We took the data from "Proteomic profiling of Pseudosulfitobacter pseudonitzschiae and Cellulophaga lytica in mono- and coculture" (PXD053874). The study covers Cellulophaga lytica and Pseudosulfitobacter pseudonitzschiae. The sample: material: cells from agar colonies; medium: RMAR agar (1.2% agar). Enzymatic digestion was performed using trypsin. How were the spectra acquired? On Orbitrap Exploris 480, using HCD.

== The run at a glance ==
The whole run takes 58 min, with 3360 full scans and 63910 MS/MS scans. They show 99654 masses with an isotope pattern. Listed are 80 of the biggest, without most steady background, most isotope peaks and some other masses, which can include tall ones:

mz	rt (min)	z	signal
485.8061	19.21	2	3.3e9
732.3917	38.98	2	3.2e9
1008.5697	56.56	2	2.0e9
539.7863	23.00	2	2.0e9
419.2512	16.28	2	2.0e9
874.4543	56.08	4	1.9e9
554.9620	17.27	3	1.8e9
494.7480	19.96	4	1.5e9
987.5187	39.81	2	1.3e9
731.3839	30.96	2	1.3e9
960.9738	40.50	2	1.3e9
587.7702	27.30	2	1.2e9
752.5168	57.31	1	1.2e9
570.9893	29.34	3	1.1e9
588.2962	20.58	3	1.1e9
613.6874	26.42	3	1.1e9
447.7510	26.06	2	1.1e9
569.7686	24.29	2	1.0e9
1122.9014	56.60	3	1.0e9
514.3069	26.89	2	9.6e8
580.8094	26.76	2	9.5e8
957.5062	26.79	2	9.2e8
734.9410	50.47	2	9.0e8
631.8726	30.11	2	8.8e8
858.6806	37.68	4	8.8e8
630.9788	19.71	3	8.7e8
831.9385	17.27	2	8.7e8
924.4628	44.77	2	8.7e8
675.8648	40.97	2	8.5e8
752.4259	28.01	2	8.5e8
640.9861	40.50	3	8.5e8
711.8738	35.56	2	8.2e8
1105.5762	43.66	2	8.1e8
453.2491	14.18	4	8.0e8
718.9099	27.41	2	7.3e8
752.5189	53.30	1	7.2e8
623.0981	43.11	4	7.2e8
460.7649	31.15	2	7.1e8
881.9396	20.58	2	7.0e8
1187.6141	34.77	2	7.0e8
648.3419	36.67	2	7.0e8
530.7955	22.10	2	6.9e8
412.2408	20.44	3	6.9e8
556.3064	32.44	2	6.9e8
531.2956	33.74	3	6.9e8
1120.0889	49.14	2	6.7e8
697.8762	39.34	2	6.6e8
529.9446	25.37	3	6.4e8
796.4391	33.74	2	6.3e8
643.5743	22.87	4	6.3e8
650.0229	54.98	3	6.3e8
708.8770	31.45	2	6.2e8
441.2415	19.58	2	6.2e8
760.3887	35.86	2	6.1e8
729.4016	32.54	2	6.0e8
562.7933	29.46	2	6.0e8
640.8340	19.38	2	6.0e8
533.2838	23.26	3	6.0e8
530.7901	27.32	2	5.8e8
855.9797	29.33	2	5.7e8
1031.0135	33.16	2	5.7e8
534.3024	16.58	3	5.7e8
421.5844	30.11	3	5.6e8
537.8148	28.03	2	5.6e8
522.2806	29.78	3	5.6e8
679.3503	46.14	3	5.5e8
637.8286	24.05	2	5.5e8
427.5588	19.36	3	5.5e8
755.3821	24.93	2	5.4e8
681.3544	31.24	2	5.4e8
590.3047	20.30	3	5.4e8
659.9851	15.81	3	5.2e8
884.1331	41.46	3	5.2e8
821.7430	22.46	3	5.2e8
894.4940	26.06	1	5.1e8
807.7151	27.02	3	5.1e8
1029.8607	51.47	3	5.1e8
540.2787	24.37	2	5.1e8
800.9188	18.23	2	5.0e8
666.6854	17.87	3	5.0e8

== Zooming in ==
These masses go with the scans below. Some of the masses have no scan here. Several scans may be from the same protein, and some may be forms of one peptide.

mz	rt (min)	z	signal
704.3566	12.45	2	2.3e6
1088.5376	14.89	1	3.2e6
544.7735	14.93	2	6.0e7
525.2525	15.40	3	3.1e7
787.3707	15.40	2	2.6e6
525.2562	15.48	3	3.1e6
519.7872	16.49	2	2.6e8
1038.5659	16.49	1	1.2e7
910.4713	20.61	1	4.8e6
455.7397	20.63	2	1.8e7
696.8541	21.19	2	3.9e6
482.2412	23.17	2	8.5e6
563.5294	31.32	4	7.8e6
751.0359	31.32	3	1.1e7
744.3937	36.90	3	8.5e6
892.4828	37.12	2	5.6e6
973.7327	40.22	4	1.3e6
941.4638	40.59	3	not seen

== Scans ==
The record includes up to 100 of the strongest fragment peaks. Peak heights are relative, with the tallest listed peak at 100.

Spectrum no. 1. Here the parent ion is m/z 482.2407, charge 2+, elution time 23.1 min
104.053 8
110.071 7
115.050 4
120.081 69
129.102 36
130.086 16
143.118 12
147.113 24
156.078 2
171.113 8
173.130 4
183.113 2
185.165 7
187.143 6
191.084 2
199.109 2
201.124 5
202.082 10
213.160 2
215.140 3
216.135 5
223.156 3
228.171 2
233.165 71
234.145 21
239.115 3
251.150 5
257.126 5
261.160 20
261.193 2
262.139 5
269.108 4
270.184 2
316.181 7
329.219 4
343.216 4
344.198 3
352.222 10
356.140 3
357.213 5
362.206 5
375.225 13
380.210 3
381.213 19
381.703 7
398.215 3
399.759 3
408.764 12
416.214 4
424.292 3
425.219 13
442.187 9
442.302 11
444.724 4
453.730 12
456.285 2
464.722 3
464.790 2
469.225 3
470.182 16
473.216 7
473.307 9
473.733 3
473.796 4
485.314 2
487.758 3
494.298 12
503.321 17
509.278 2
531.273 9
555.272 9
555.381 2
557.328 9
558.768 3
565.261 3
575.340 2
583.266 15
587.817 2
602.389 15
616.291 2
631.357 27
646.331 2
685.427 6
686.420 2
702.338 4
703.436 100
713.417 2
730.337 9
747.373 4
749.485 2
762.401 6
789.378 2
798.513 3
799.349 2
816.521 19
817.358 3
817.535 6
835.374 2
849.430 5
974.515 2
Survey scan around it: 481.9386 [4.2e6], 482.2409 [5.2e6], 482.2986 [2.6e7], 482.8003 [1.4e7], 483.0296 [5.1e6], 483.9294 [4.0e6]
Top hit: GGSMHIFSK
Probability correct: 0.99
Source protein: Pyruvate dehydrogenase E1 component subunit alpha (pdhA, F0REB7)
Ions assigned:
120.081: imm(F)
129.102: y1-H2O
631.357: y5
147.113: y1
234.145: y2
381.213: y3
470.182: b5
130.086: y1-NH3
583.266: b6
425.219: y7²⁺
494.298: y4
453.730: y8²⁺
202.082: b3
730.337: b7
555.272: a6
442.187: a5
104.053: imm(M)
110.071: imm(H)
381.703: y6²⁺
316.181: y5²⁺
762.401: y6
216.135: y2-H2O
849.430: y7
115.050: b2
702.338: a7
416.214: y7-H2O²⁺
444.724: y8-H2O²⁺
356.140: int. SMH
565.261: b6-H2O
469.225: int. SMHI
799.349: b8-H2O

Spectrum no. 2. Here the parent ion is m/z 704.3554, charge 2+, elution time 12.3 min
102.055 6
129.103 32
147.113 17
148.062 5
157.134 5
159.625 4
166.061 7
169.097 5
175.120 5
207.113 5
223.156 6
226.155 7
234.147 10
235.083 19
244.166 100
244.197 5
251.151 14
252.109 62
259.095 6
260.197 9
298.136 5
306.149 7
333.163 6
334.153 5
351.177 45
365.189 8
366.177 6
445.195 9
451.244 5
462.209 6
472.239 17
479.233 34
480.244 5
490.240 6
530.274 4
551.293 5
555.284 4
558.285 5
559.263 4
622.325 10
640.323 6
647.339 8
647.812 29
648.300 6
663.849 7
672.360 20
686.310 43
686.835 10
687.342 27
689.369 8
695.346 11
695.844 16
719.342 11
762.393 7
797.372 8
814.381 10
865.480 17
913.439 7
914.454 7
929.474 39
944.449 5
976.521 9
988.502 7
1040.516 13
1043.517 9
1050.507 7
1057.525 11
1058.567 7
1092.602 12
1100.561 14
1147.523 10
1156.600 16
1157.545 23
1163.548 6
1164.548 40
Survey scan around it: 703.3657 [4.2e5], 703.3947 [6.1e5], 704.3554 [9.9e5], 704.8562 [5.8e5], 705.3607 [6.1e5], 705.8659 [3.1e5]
Top hit: NHVQPIGM(ox)GVDPK
Probability correct: 0.99
Source protein: Pyruvate dehydrogenase E1 component subunit alpha (pdhA, F0REB7)
Ions assigned:
244.166: y2
252.109: b2
351.177: b3
1164.548: b11
929.474: y9
479.233: b4
129.103: y1-H2O
672.360: parent-CH4SO²⁺
235.083: b2-NH3
147.113: y1
865.480: y9-CH4SO
695.844: parent-NH3²⁺
1156.600: y11
1040.516: y10-NH3
1092.602: y11-CH4SO
719.342: y7
695.346: parent-H2O²⁺
1057.525: y10
1147.523: b11-NH3
647.339: y12²⁺
689.369: b6
365.189: b7-NH3²⁺
226.155: y2-H2O
462.209: b4-NH3
333.163: b3-H2O
558.285: b5-H2O
334.153: b3-NH3
451.244: a4
559.263: b5-NH3

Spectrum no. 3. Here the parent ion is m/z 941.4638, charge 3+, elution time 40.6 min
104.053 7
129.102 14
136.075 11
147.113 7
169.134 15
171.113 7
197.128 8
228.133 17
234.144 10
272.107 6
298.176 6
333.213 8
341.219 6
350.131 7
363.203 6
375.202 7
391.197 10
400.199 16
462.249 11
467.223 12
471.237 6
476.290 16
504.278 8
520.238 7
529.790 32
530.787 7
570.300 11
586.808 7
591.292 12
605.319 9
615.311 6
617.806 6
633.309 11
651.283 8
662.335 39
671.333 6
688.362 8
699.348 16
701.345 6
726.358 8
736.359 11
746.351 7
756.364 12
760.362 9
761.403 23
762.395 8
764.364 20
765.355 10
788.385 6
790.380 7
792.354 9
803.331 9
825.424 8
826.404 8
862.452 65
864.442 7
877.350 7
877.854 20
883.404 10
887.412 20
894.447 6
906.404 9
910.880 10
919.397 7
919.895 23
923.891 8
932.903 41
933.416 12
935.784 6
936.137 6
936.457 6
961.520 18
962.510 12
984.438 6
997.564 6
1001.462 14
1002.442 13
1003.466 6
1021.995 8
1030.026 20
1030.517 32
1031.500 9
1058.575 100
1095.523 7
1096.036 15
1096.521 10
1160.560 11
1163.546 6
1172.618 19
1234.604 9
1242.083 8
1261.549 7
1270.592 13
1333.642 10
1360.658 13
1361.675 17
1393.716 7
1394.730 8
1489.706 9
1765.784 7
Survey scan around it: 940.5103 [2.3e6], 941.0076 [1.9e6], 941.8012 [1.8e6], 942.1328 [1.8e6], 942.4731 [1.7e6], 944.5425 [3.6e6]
Top hit: LGLGYEMPC[+71.0371]KAVEGMNPVTVAEEVSK
Probability correct: 0.90
Source protein: Pyruvate dehydrogenase E1 component subunit alpha (pdhA, F0REB7)
Ions assigned:
1058.575: y10
862.452: y8
662.335: y6
529.790: y10²⁺
761.403: y7
1030.026: y19²⁺
764.364: b7
1172.618: y11
961.520: y9
228.133: int. GLG
699.348: int. PC[+71.0371]KAVE
400.199: int. PC[+71.0371]K
169.134: int. PV-CO
129.102: y1-H2O
1360.658: y13
591.292: y5
462.249: y4
136.075: imm(Y)
736.359: y14-H2O²⁺
234.144: y2
1333.642: b12
391.197: int. GLGY
760.362: b14²⁺
1489.706: y14
1031.500: b19²⁺
1234.604: b11
333.213: y3
197.128: int. PV
504.278: b5
171.113: b2
350.131: int. GYE
586.808: y11²⁺
1095.523: y20²⁺
147.113: y1
746.351: b7-H2O
104.053: imm(M)
298.176: int. PVT
341.219: b4
471.237: int. PC[+71.0371]KA
272.107: int. PC[+71.0371]
1163.546: b10
935.784: parent-NH3³⁺
617.806: b11²⁺
894.447: y17²⁺
615.311: b6-H2O

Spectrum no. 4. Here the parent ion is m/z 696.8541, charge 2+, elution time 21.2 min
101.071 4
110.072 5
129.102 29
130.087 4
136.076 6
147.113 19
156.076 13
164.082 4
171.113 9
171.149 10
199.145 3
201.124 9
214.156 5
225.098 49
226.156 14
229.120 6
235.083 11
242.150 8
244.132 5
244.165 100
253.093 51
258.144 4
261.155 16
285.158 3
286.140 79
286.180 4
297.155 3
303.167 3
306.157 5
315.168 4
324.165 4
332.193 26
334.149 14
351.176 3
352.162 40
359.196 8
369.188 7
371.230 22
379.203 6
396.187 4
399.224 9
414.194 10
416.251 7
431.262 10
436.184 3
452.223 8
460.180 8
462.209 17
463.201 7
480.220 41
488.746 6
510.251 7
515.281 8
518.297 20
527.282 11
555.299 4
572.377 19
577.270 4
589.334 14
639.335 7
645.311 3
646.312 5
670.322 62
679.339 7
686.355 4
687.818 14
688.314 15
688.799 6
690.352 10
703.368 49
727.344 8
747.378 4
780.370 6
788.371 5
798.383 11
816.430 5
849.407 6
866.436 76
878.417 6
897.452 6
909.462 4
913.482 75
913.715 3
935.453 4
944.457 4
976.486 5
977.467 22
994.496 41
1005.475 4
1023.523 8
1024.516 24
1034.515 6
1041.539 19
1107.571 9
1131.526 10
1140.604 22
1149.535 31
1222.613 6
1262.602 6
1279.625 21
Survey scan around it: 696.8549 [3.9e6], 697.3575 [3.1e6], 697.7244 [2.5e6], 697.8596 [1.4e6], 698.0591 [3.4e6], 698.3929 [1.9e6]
Relative to scan 2, the neutral mass is about 15.00 Da lighter. Recurring here: scan 2's y1 and y2. Moved by the same mass: that scan's b11 to 1149.535.
Top hit: N(deam)HVQPIGMGVDPK
Probability correct: 0.99
Source protein: Pyruvate dehydrogenase E1 component subunit alpha (pdhA, F0REB7)
Ions assigned:
244.165: y2
913.482: y9
253.093: b2
225.098: a2
480.220: b4
352.162: b3
1149.535: b11
129.102: y1-H2O
1024.516: y10-NH3
1140.604: y11
1041.539: y10
147.113: y1
462.209: b4-H2O
334.149: b3-H2O
226.156: y2-H2O
235.083: b2-H2O
1131.526: b11-H2O
690.352: b6
171.113: int. IG
1023.523: y10-H2O
515.281: y5
452.223: a4
359.196: y3
639.335: y12²⁺
1034.515: b10
878.417: b8
816.430: y8
110.072: imm(H)
130.087: y1-NH3
324.165: a3
577.270: b5
555.299: int. PIGMGV
101.071: imm(Q)
747.378: b7

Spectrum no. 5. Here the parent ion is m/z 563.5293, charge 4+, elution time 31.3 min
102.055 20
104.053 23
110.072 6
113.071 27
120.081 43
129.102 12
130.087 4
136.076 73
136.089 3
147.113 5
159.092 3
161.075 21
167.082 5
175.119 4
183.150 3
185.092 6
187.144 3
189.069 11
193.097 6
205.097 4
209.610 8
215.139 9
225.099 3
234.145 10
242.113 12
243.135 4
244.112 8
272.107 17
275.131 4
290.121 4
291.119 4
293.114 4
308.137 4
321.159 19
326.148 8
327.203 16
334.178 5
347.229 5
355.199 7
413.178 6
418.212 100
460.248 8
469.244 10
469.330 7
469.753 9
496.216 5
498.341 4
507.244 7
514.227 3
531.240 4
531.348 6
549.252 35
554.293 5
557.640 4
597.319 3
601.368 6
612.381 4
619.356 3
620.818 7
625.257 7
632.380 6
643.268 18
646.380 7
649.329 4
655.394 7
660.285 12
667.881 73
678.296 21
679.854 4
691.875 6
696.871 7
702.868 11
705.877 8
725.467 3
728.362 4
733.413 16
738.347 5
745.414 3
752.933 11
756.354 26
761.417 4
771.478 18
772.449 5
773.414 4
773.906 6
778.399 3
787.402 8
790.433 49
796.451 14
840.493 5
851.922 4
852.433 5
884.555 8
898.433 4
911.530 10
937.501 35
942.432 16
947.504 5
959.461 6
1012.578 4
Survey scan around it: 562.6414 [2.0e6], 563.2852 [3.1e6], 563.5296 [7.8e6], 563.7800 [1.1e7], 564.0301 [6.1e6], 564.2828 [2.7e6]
Top hit: TSHSTEIWKLGLGYEMPC[+71.0371]K
Probability correct: 0.90
Source protein: Pyruvate dehydrogenase E1 component subunit alpha (pdhA, F0REB7)
Ions assigned:
418.212: y3
136.076: imm(Y)
549.252: y4
756.354: b7
104.053: imm(M)
678.296: y5
102.055: imm(E)
321.159: y2
643.268: b6
942.432: b8
660.285: y5-H2O
129.102: y1-H2O
705.877: b13²⁺
209.610: y3²⁺
326.148: b3
787.402: b14²⁺
620.818: b11²⁺
696.871: b13-H2O²⁺
625.257: b6-H2O
413.178: b4
110.072: imm(H)
147.113: y1
334.178: int. LGY
738.347: b7-H2O
496.216: b5-H2O
728.362: a7
275.131: y4²⁺
851.922: b15²⁺
130.087: y1-NH3
531.240: y4-H2O
308.137: b3-H2O
159.092: imm(W)
778.399: b14-H2O²⁺
514.227: b5

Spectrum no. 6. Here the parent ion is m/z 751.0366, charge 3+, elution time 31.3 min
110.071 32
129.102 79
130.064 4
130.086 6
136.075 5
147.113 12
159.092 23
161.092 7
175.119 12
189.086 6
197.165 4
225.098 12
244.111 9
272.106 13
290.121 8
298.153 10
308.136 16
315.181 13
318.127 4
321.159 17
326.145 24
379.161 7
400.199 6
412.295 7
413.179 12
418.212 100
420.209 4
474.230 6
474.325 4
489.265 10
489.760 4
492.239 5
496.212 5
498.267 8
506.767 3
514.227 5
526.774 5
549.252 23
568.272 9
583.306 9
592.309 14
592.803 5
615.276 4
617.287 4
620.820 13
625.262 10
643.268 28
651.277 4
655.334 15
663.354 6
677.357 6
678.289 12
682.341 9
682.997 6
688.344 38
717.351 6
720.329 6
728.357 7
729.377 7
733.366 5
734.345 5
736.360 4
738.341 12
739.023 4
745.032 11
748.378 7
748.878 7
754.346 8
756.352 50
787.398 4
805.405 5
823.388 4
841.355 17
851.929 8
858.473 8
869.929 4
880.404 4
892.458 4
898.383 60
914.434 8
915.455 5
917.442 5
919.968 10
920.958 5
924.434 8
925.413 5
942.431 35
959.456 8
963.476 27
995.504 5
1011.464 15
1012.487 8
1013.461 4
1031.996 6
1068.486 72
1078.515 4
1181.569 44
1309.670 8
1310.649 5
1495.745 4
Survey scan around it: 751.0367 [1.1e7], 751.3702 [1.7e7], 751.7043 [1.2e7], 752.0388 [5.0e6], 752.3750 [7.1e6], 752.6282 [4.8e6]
Same neutral mass as scan 5, at another charge and at about the same time. Shared peaks include that scan's b11²⁺, b14²⁺, b15²⁺, y1, y2, y3, y4 and y5.
Top hit: TSHSTEIWKLGLGYEMPC[+71.0371]K
Probability correct: 0.90
Source protein: Pyruvate dehydrogenase E1 component subunit alpha (pdhA, F0REB7)
Ions assigned:
418.212: y3
129.102: y1-H2O
1068.486: y9
898.383: y7
756.352: b7
1181.569: y10
688.344: y17³⁺
942.431: b8
110.071: imm(H)
643.268: b6
963.476: y16²⁺
326.145: b3
549.252: y4
159.092: imm(W)
321.159: y2
841.355: y6
308.136: b3-H2O
1011.464: y8
655.334: y11²⁺
592.309: b10²⁺
272.106: int. PC[+71.0371]
315.181: int. WK
620.820: b11²⁺
413.179: b4
147.113: y1
738.341: b7-H2O
678.289: y5
225.098: int. SH
745.032: parent-H2O³⁺
298.153: a3
919.968: y15²⁺
625.262: b6-H2O
583.306: b10-H2O²⁺
244.111: int. PC[+71.0371]-CO
1309.670: y11
851.929: b15²⁺
914.434: a8
748.878: y12²⁺+i
161.092: a2
728.357: a7
748.378: y12²⁺
717.351: y18³⁺
189.086: b2
130.086: y1-NH3
400.199: y3-H2O
677.357: b12²⁺
1031.996: y17²⁺
514.227: b5
136.075: imm(Y)
496.212: b5-H2O
917.442: b16²⁺
1495.745: y12
318.127: int. STE
787.398: b14²⁺
615.276: a6

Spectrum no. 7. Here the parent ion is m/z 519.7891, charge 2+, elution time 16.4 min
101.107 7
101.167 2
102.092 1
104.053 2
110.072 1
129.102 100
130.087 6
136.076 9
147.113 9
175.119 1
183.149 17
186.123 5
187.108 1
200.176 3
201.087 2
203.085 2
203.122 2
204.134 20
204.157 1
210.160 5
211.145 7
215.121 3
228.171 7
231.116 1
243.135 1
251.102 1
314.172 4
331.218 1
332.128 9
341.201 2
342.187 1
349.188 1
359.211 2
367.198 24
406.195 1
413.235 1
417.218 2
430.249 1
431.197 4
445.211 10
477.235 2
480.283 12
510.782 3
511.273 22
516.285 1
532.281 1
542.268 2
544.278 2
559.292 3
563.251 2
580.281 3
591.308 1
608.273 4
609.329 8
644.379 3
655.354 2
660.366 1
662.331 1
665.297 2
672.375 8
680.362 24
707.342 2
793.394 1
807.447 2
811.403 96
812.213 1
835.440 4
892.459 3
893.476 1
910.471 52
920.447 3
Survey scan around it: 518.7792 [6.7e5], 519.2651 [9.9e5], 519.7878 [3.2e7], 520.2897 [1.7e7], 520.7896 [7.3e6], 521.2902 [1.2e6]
Top hit: KVMAELYGK
Probability correct: 0.99
Source protein: Pyruvate dehydrogenase E1 component subunit alpha (pdhA, F0REB7)
Ions assigned:
129.102: y1-H2O
811.403: y7
910.471: y8
680.362: y6
367.198: y3
511.273: parent-NH3²⁺
204.134: y2
480.283: y4
445.211: int. MAEL
136.076: imm(Y)
332.128: int. MAE
147.113: y1
672.375: b6
609.329: y5
228.171: b2
211.145: b2-NH3
101.107: a1
130.087: y1-NH3
186.123: y2-H2O
210.160: b2-H2O
835.440: b7
431.197: int. VMAE
314.172: int. AEL
510.782: parent-H2O²⁺
892.459: b8
559.292: b5
200.176: a2
644.379: a6
807.447: a7
359.211: b3
542.268: b5-NH3
341.201: b3-H2O
477.235: int. AELY
104.053: imm(M)
203.085: int. MA
203.122: int. VM-CO
201.087: int. AE
655.354: b6-NH3
331.218: a3
406.195: int. ELY
793.394: y7-H2O
591.308: y5-H2O
342.187: b3-NH3
349.188: y3-H2O
243.135: int. EL
430.249: b4
231.116: int. VM
187.108: y2-NH3

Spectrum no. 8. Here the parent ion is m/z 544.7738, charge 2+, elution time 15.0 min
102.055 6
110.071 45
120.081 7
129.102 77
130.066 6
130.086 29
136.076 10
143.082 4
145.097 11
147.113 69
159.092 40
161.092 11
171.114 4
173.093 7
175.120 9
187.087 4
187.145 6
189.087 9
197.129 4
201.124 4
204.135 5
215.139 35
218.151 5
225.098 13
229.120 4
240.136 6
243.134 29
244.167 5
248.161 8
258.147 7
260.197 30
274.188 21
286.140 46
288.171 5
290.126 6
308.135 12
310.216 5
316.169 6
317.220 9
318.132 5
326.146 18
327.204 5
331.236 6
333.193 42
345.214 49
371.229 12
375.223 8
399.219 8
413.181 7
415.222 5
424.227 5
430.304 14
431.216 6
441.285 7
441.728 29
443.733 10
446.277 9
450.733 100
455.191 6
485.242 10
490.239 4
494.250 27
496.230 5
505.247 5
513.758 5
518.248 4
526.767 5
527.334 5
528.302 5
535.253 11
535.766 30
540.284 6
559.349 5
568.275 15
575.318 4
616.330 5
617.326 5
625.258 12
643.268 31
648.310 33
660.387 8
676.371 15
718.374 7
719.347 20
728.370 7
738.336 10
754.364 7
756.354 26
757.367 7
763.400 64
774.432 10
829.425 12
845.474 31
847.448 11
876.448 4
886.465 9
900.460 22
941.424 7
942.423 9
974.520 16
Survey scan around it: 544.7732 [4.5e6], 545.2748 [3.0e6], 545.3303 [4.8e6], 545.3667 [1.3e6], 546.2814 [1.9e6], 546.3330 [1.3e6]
Relative to scan 6, the neutral mass is about 1162.55 Da lighter. Recurring here: that scan's b2, b3, b4, b6, b7, b8 and y1. Shifted by that mass: scan 6's y12 to 333.193 (y2 here).
Top hit: TSHSTEIWK
Probability correct: 0.99
Source protein: Pyruvate dehydrogenase E1 component subunit alpha (pdhA, F0REB7)
Ions assigned:
450.733: y7²⁺
129.102: y1-H2O
147.113: y1
763.400: y6
110.071: imm(H)
333.193: y2
159.092: imm(W)
215.139: int. EI-CO
643.268: b6
535.766: parent-H2O²⁺
441.728: y7-H2O²⁺
243.134: int. EI
130.086: y1-NH3
494.250: y8²⁺
756.354: b7
900.460: y7
326.146: b3
676.371: y5
225.098: int. SH
308.135: b3-H2O
625.258: b6-H2O
161.092: a2
738.336: b7-H2O
485.242: y8-H2O²⁺
189.087: b2
446.277: y3
942.423: b8
413.181: b4
316.169: y2-NH3
455.191: int. HSTE
102.055: imm(E)
431.216: int. STEI
318.132: int. STE
575.318: y4

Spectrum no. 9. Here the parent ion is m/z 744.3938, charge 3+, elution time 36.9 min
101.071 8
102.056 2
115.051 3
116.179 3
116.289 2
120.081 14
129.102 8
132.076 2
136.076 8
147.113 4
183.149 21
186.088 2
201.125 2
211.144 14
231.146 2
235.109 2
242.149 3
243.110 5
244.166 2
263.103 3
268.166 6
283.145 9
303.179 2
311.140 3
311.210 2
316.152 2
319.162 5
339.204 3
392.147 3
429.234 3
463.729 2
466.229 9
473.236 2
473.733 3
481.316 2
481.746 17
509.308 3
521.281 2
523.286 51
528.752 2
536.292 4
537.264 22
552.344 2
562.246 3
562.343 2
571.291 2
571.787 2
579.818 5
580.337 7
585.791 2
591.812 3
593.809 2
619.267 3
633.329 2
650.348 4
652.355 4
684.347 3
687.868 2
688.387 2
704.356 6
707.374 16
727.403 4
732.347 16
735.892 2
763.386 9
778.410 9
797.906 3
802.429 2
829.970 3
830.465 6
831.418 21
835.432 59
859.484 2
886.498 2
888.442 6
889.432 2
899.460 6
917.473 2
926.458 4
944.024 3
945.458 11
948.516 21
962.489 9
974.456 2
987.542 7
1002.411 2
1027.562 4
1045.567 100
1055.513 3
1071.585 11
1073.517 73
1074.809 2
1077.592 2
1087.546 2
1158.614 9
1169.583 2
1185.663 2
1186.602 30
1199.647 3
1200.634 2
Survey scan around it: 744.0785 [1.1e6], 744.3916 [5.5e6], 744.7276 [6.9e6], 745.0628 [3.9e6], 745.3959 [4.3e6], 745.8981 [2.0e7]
Top hit: FYGGHGIVGGQIPLGAGLAFGDK
Probability correct: 0.99
Source protein: Pyruvate dehydrogenase E1 component subunit alpha (pdhA, F0REB7)
Ions assigned:
1045.567: y11
1073.517: b11
835.432: y9
523.286: y11²⁺
1186.602: b12
537.264: y5
183.149: int. IP-CO
831.418: b8
948.516: y10
732.347: b7
707.374: y7
120.081: imm(F)
211.144: int. IP
945.458: b10
283.145: a2
466.229: y4
778.410: y8
1158.614: a12
101.071: imm(Q)
129.102: y1-H2O
136.076: imm(Y)
704.356: a7
268.166: int. PLG
888.442: b9
319.162: y3
243.110: int. GGQ
1027.562: y11-H2O
650.348: y6
147.113: y1
339.204: int. QIP
619.267: b6
509.308: int. PLGAGL
242.149: int. QI
1055.513: b11-H2O
311.140: b2
562.246: b5
115.051: int. GG
186.088: int. GQ
593.809: b12²⁺
1169.583: b12-NH3
528.752: b11-NH3²⁺
633.329: y6-NH3
473.236: b10²⁺

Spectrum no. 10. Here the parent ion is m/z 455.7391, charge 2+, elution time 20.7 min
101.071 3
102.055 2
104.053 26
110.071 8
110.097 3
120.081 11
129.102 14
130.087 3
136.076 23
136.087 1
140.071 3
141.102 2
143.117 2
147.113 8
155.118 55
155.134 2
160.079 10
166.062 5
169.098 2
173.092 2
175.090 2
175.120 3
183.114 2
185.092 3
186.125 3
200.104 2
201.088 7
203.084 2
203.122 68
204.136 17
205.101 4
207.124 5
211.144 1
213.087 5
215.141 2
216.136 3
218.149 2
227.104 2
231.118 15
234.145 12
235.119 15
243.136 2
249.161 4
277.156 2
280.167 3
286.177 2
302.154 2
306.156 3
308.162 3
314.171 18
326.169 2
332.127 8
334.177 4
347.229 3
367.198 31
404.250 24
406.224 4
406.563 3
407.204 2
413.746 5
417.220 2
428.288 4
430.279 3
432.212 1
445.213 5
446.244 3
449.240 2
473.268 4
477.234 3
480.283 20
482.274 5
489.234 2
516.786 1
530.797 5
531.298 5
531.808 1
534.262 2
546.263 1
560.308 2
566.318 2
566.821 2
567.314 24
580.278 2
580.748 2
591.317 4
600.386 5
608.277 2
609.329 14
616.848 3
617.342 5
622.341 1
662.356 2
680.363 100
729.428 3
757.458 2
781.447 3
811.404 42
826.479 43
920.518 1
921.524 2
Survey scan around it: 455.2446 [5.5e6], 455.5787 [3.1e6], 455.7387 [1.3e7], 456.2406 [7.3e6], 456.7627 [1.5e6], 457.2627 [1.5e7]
Relative to scan 7, this peptide measures about 128.10 Da lighter. Recurring here: that scan's y1, y2, y3, y4, y5, y6 and y7. Shifted by that mass: that scan's b3 to 231.118 (b2 here), b4 to 302.154 (b3 here).
Top hit: VMAELYGK
Probability correct: 0.99
Source protein: Pyruvate dehydrogenase E1 component subunit alpha (pdhA, F0REB7)
Ions assigned:
680.363: y6
203.122: a2
811.404: y7
367.198: y3
104.053: imm(M)
136.076: imm(Y)
480.283: y4
314.171: int. AEL
204.136: y2
231.118: b2
609.329: y5
129.102: y1-H2O
332.127: int. MAE
147.113: y1
201.088: int. AE
445.213: int. MAEL
334.177: int. LYG
249.161: int. LY-CO
591.317: y5-H2O
477.234: int. AELY
130.087: y1-NH3
186.125: y2-H2O
173.092: int. AE-CO
203.084: int. MA
662.356: y6-H2O
277.156: int. LY
243.136: int. EL
102.055: imm(E)
215.141: int. EL-CO
302.154: b3
175.090: int. MA-CO
Probable second peptide in the scan: ETLYGISK/2 at m/z 455.75, with y2 234.145, y3 347.229, y4 404.250, y5 567.314, y7 781.447

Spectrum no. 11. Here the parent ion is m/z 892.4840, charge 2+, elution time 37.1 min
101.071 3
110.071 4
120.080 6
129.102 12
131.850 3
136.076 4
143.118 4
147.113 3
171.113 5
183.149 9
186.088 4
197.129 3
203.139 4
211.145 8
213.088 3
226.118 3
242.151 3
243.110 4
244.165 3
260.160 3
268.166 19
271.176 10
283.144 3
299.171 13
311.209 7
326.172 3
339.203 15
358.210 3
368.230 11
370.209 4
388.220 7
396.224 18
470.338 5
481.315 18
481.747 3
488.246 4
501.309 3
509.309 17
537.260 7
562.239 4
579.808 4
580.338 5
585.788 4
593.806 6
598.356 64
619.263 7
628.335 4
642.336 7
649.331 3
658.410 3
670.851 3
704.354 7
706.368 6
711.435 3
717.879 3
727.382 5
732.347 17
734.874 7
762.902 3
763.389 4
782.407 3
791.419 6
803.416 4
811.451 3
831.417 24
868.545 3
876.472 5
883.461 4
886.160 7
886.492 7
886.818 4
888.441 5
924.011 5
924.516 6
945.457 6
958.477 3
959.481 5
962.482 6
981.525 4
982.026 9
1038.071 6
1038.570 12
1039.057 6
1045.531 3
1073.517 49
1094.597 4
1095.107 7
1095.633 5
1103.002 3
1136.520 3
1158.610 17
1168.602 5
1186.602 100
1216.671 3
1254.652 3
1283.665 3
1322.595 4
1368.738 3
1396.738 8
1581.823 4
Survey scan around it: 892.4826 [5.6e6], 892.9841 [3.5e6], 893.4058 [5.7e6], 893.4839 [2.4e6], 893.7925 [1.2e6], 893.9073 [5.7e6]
Against scan 9, this peptide measures about 447.21 Da lighter. Recurring here: that scan's b6, b7, b8, b9, b10, b11, b12 and b12²⁺. Moved by the same mass: scan 9's y6 to 203.139 (y2 here), y7 to 260.160 (y3 here), y9 to 388.220 (y5 here), y10 to 501.309 (y6 here), y11 to 598.356 (y7 here).
Top hit: FYGGHGIVGGQIPLGAGLA
Probability correct: 0.99
Source protein: Pyruvate dehydrogenase E1 component subunit alpha (pdhA, F0REB7)
Ions assigned:
1186.602: b12
598.356: y7
1073.517: b11
831.417: b8
268.166: int. PLG
396.224: int. GQIP
509.309: int. PLGAGL
1158.610: a12
732.347: b7
339.203: int. QIP
299.171: int. GQI
183.149: int. IP-CO
211.145: int. IP
1396.738: b14
619.263: b6
537.260: b11²⁺
642.336: b13²⁺
704.354: a7
388.220: y5
120.080: imm(F)
791.419: b17²⁺
945.457: b10
593.806: b12²⁺
727.382: b15²⁺
171.113: int. GI
1168.602: b12-H2O
888.441: b9
562.239: b5
136.076: imm(Y)
1581.823: b17
803.416: a8
243.110: int. GGQ
883.461: parent-H2O²⁺
186.088: int. GQ
143.118: int. GI-CO
110.071: imm(H)
203.139: y2
711.435: y8
782.407: b17-H2O²⁺
283.144: a2
242.151: y3-H2O
1368.738: a14
101.071: imm(Q)
260.160: y3
501.309: y6
762.902: b16²⁺
1283.665: b13

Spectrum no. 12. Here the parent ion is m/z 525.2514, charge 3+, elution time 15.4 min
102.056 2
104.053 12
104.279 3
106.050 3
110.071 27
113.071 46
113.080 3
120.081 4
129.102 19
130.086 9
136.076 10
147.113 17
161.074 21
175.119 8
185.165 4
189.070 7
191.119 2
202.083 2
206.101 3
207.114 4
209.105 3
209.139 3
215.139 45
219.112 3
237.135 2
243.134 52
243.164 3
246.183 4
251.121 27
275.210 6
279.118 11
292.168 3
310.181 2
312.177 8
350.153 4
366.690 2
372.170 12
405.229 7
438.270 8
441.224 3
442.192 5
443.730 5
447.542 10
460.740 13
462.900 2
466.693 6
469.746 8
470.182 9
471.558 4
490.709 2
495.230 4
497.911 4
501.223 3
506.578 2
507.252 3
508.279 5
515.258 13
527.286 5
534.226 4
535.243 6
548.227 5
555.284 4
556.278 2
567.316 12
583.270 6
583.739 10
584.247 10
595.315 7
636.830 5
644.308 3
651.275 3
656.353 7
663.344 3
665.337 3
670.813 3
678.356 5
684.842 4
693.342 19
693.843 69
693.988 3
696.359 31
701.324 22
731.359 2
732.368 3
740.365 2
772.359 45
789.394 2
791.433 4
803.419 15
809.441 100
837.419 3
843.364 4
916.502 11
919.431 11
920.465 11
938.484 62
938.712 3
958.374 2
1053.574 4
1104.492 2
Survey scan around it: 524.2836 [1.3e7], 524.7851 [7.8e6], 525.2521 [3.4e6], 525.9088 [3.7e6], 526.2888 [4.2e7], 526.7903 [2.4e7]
Top hit: GMGGSMHIFSKEHR
Probability correct: 0.90
Source protein: Pyruvate dehydrogenase E1 component subunit alpha (pdhA, F0REB7)
Ions assigned:
110.071: imm(H)
161.074: a2
693.342: y12²⁺
803.419: y6
104.053: imm(M)
916.502: y7
175.119: y1
312.177: y2
656.353: y5
189.070: b2
527.286: y8²⁺
120.081: imm(F)
1053.574: y8
441.224: y3
102.056: imm(E)
Probable second peptide in the scan: MFAGEGGPER/2 at m/z 525.74, with b2 279.118, b3 350.153, y5 515.258, y6 644.308, y7 701.324, y8 772.359, y9 919.431

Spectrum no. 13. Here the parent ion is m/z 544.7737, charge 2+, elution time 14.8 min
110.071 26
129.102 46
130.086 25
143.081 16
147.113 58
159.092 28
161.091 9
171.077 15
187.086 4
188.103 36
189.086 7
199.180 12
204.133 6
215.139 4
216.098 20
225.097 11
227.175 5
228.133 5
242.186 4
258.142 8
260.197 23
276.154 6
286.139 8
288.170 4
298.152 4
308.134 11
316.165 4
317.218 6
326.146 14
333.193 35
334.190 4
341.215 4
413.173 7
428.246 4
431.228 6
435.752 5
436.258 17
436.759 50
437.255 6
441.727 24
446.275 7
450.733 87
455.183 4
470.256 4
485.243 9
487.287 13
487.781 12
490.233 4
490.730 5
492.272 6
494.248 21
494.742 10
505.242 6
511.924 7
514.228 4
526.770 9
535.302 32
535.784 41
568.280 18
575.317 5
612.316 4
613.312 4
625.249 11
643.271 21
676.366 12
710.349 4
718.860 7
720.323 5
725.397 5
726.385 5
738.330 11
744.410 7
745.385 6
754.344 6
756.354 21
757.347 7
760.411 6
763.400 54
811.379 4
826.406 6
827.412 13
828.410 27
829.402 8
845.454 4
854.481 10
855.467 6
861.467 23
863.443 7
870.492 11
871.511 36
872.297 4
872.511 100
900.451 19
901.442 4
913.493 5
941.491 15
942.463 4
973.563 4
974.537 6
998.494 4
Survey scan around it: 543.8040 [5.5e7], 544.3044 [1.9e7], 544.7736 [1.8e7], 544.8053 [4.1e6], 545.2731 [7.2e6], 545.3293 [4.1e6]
The same precursor as scan 8 and at about the same time. Recurring here: scan 8's y2, y3, y4, y5, y6, y7, y7²⁺ and y8²⁺.
Top hit: TSHSTEIWK
Probability correct: 0.99
Source protein: Pyruvate dehydrogenase E1 component subunit alpha (pdhA, F0REB7)
Ions assigned:
450.733: y7²⁺
147.113: y1
763.400: y6
129.102: y1-H2O
333.193: y2
159.092: imm(W)
110.071: imm(H)
130.086: y1-NH3
441.727: y7-H2O²⁺
494.248: y8²⁺
756.354: b7
643.271: b6
900.451: y7
171.077: b2-H2O
326.146: b3
676.366: y5
738.330: b7-H2O
625.249: b6-H2O
308.134: b3-H2O
161.091: a2
485.243: y8-H2O²⁺
413.173: b4
189.086: b2
446.275: y3
745.385: y6-H2O
575.317: y4
316.165: y2-NH3
298.152: a3
514.228: b5

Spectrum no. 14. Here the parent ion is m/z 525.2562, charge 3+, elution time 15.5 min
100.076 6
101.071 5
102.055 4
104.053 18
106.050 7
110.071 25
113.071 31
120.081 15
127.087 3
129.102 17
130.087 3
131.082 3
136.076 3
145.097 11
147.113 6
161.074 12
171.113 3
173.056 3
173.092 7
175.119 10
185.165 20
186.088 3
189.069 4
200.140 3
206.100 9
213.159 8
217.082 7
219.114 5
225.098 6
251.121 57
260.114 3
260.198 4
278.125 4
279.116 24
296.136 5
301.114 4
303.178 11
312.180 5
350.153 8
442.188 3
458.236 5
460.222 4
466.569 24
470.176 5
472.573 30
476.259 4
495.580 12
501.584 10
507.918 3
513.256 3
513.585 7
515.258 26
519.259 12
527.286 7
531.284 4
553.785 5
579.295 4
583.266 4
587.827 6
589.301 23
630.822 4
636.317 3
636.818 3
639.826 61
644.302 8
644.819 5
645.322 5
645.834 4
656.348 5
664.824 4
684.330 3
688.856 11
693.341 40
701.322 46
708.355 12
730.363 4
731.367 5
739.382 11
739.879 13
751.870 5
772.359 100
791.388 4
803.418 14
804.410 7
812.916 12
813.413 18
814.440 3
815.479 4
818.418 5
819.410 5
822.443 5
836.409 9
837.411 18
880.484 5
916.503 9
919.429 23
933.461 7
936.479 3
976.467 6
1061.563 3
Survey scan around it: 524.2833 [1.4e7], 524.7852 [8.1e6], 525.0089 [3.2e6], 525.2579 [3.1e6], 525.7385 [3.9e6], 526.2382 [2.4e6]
Same precursor as scan 12 and at about the same time. Recurring here: that scan's b2, y1, y2, y5, y6, y7, y8²⁺ and y12²⁺.
Top hit: GMGGSMHIFSKEHR
Probability correct: 0.90
Source protein: Pyruvate dehydrogenase E1 component subunit alpha (pdhA, F0REB7)
Ions assigned:
693.341: y12²⁺
110.071: imm(H)
104.053: imm(M)
120.081: imm(F)
803.418: y6
161.074: a2
175.119: y1
916.503: y7
527.286: y8²⁺
312.180: y2
656.348: y5
102.055: imm(E)
189.069: b2
664.824: y11²⁺
684.330: y12-H2O²⁺
636.818: y10²⁺+i
636.317: y10²⁺
Probable second peptide in the scan: MFAGEGGPER/2 at m/z 525.74, with b2 279.116, b3 350.153, y4 458.236, y5 515.258, y6 644.302, y7 701.322, y8 772.359, y9 919.429

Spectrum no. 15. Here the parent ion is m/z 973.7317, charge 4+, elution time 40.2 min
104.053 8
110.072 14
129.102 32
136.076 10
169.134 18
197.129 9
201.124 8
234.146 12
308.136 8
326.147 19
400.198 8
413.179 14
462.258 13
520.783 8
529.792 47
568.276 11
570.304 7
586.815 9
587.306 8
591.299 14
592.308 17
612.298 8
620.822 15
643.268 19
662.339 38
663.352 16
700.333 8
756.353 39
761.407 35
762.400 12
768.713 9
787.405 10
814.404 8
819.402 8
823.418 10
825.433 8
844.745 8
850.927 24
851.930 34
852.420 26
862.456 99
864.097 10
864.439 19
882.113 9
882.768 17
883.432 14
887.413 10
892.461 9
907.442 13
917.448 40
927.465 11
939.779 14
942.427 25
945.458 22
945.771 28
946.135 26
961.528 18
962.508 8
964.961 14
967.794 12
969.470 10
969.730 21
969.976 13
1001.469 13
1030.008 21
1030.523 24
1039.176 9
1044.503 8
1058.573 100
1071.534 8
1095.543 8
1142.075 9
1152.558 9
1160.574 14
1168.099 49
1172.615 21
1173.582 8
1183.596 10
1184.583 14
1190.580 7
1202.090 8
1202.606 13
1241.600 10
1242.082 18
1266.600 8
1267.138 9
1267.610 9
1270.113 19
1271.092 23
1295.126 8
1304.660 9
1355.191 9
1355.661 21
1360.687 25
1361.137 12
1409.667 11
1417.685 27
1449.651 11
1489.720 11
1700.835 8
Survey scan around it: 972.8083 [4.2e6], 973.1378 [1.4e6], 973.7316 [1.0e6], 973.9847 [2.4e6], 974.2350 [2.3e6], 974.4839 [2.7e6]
Relative to scan 3, this peptide measures about 1069.53 Da heavier. Shared peaks include scan 3's y10, y10²⁺, y11, y11²⁺, y13, y14, y19²⁺ and y20²⁺. Shifted by that mass, divided by the ion's charge: that scan's b11²⁺ to 1152.558 (b20²⁺ here), b14²⁺ to 1295.126 (b23²⁺ here).
Top hit: TSHSTEIWKLGLGYEMPC[+71.0371]KAVEGMNPVTVAEEVSK
Probability correct: 0.90
Source protein: Pyruvate dehydrogenase E1 component subunit alpha (pdhA, F0REB7)
Ions assigned:
1058.573: y10
862.456: y8
529.792: y10²⁺
917.448: b16²⁺
756.353: b7
662.339: y6
761.407: y7
851.930: b15²⁺
129.102: y1-H2O
1417.685: b25²⁺
942.427: b8
1360.687: y13
945.458: b25³⁺
1030.008: y19²⁺
1172.615: y11
326.147: b3
643.268: b6
1270.113: y23²⁺
169.134: int. PV-CO
961.528: y9
592.308: b10²⁺
620.822: b11²⁺
413.179: b4
110.072: imm(H)
1160.574: y31³⁺
591.299: y5
907.442: b24³⁺
462.258: y4
234.146: y2
568.276: b15³⁺
1489.720: y14
1183.596: b10
787.405: b14²⁺
1241.600: y22²⁺
136.076: imm(Y)
969.470: parent-NH3⁴⁺
586.815: y11²⁺
197.129: int. PV
1152.558: b20²⁺
768.713: b20³⁺
1044.503: b28³⁺
612.298: b11-NH3²⁺
104.053: imm(M)
1095.543: y20²⁺
520.783: y10-H2O²⁺
308.136: b3-H2O
1202.090: b21²⁺
1295.126: b23²⁺
201.124: int. VT
844.745: b22³⁺
1266.600: b22²⁺

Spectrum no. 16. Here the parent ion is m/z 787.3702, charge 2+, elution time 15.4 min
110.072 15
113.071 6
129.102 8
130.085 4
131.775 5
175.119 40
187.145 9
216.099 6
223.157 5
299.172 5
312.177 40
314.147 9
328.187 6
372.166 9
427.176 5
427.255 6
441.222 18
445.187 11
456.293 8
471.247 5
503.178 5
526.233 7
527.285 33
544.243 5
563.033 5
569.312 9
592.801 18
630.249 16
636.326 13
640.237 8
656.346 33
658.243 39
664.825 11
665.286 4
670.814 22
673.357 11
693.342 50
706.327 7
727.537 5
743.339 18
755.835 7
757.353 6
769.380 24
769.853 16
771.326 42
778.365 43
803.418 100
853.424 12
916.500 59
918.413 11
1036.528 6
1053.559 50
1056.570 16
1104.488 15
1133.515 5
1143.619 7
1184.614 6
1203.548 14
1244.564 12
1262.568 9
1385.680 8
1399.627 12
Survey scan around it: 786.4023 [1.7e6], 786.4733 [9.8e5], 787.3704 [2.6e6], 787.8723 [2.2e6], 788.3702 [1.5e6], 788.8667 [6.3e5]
The same neutral mass as scan 12, in a different charge state and at about the same time. Shared peaks include that scan's y2, y3, y5, y6, y7, y8, y8²⁺ and y12²⁺.
Top hit: GMGGSMHIFSKEHR
Probability correct: 0.99
Source protein: Pyruvate dehydrogenase E1 component subunit alpha (pdhA, F0REB7)
Ions assigned:
803.418: y6
916.500: y7
693.342: y12²⁺
1053.559: y8
778.365: parent-H2O²⁺
771.326: b8
312.177: y2
175.119: y1
658.243: b7
527.285: y8²⁺
656.346: y5
441.222: y3
592.801: y9²⁺
630.249: a7
110.072: imm(H)
636.326: y10²⁺
1399.627: b13
1244.564: b12-H2O
918.413: b9
664.825: y11²⁺
1262.568: b12
569.312: y4
1385.680: y12
640.237: b7-H2O
1184.614: y9
1036.528: y8-NH3
503.178: b6-H2O
1133.515: b11

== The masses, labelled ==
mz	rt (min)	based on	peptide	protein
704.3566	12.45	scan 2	NHVQPIGM(ox)GVDPK	pdhA
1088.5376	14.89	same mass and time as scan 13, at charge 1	TSHSTEIWK	pdhA
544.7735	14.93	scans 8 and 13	TSHSTEIWK	pdhA
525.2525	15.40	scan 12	GMGGSMHIFSKEHR	pdhA
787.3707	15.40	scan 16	GMGGSMHIFSKEHR	pdhA
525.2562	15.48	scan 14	GMGGSMHIFSKEHR	pdhA
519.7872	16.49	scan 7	KVMAELYGK	pdhA
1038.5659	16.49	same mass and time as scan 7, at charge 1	KVMAELYGK	pdhA
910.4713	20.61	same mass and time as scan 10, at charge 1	VMAELYGK	pdhA
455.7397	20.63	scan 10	VMAELYGK	pdhA
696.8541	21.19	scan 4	N(deam)HVQPIGMGVDPK	pdhA
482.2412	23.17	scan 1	GGSMHIFSK	pdhA
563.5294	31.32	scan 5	TSHSTEIWKLGLGYEMPC[+71.0371]K	pdhA
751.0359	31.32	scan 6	TSHSTEIWKLGLGYEMPC[+71.0371]K	pdhA
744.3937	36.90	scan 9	FYGGHGIVGGQIPLGAGLAFGDK	pdhA
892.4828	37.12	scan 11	FYGGHGIVGGQIPLGAGLA	pdhA
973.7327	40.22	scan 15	TSHSTEIWKLGLGYEMPC[+71.0371]KAVEGMNPVTVAEEVSK	pdhA
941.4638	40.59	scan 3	LGLGYEMPC[+71.0371]KAVEGMNPVTVAEEVSK	pdhA

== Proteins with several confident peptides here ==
- Scans 1, 2, 3, 4, 5, 6, 7, 8, 9, 10, 11, 12, 13, 14, 15 and 16: 11 peptides of Pyruvate dehydrogenase E1 component subunit alpha (pdhA, F0REB7). These scans cover residues 69-90, 97-133 and 187-221 of its 332 residues.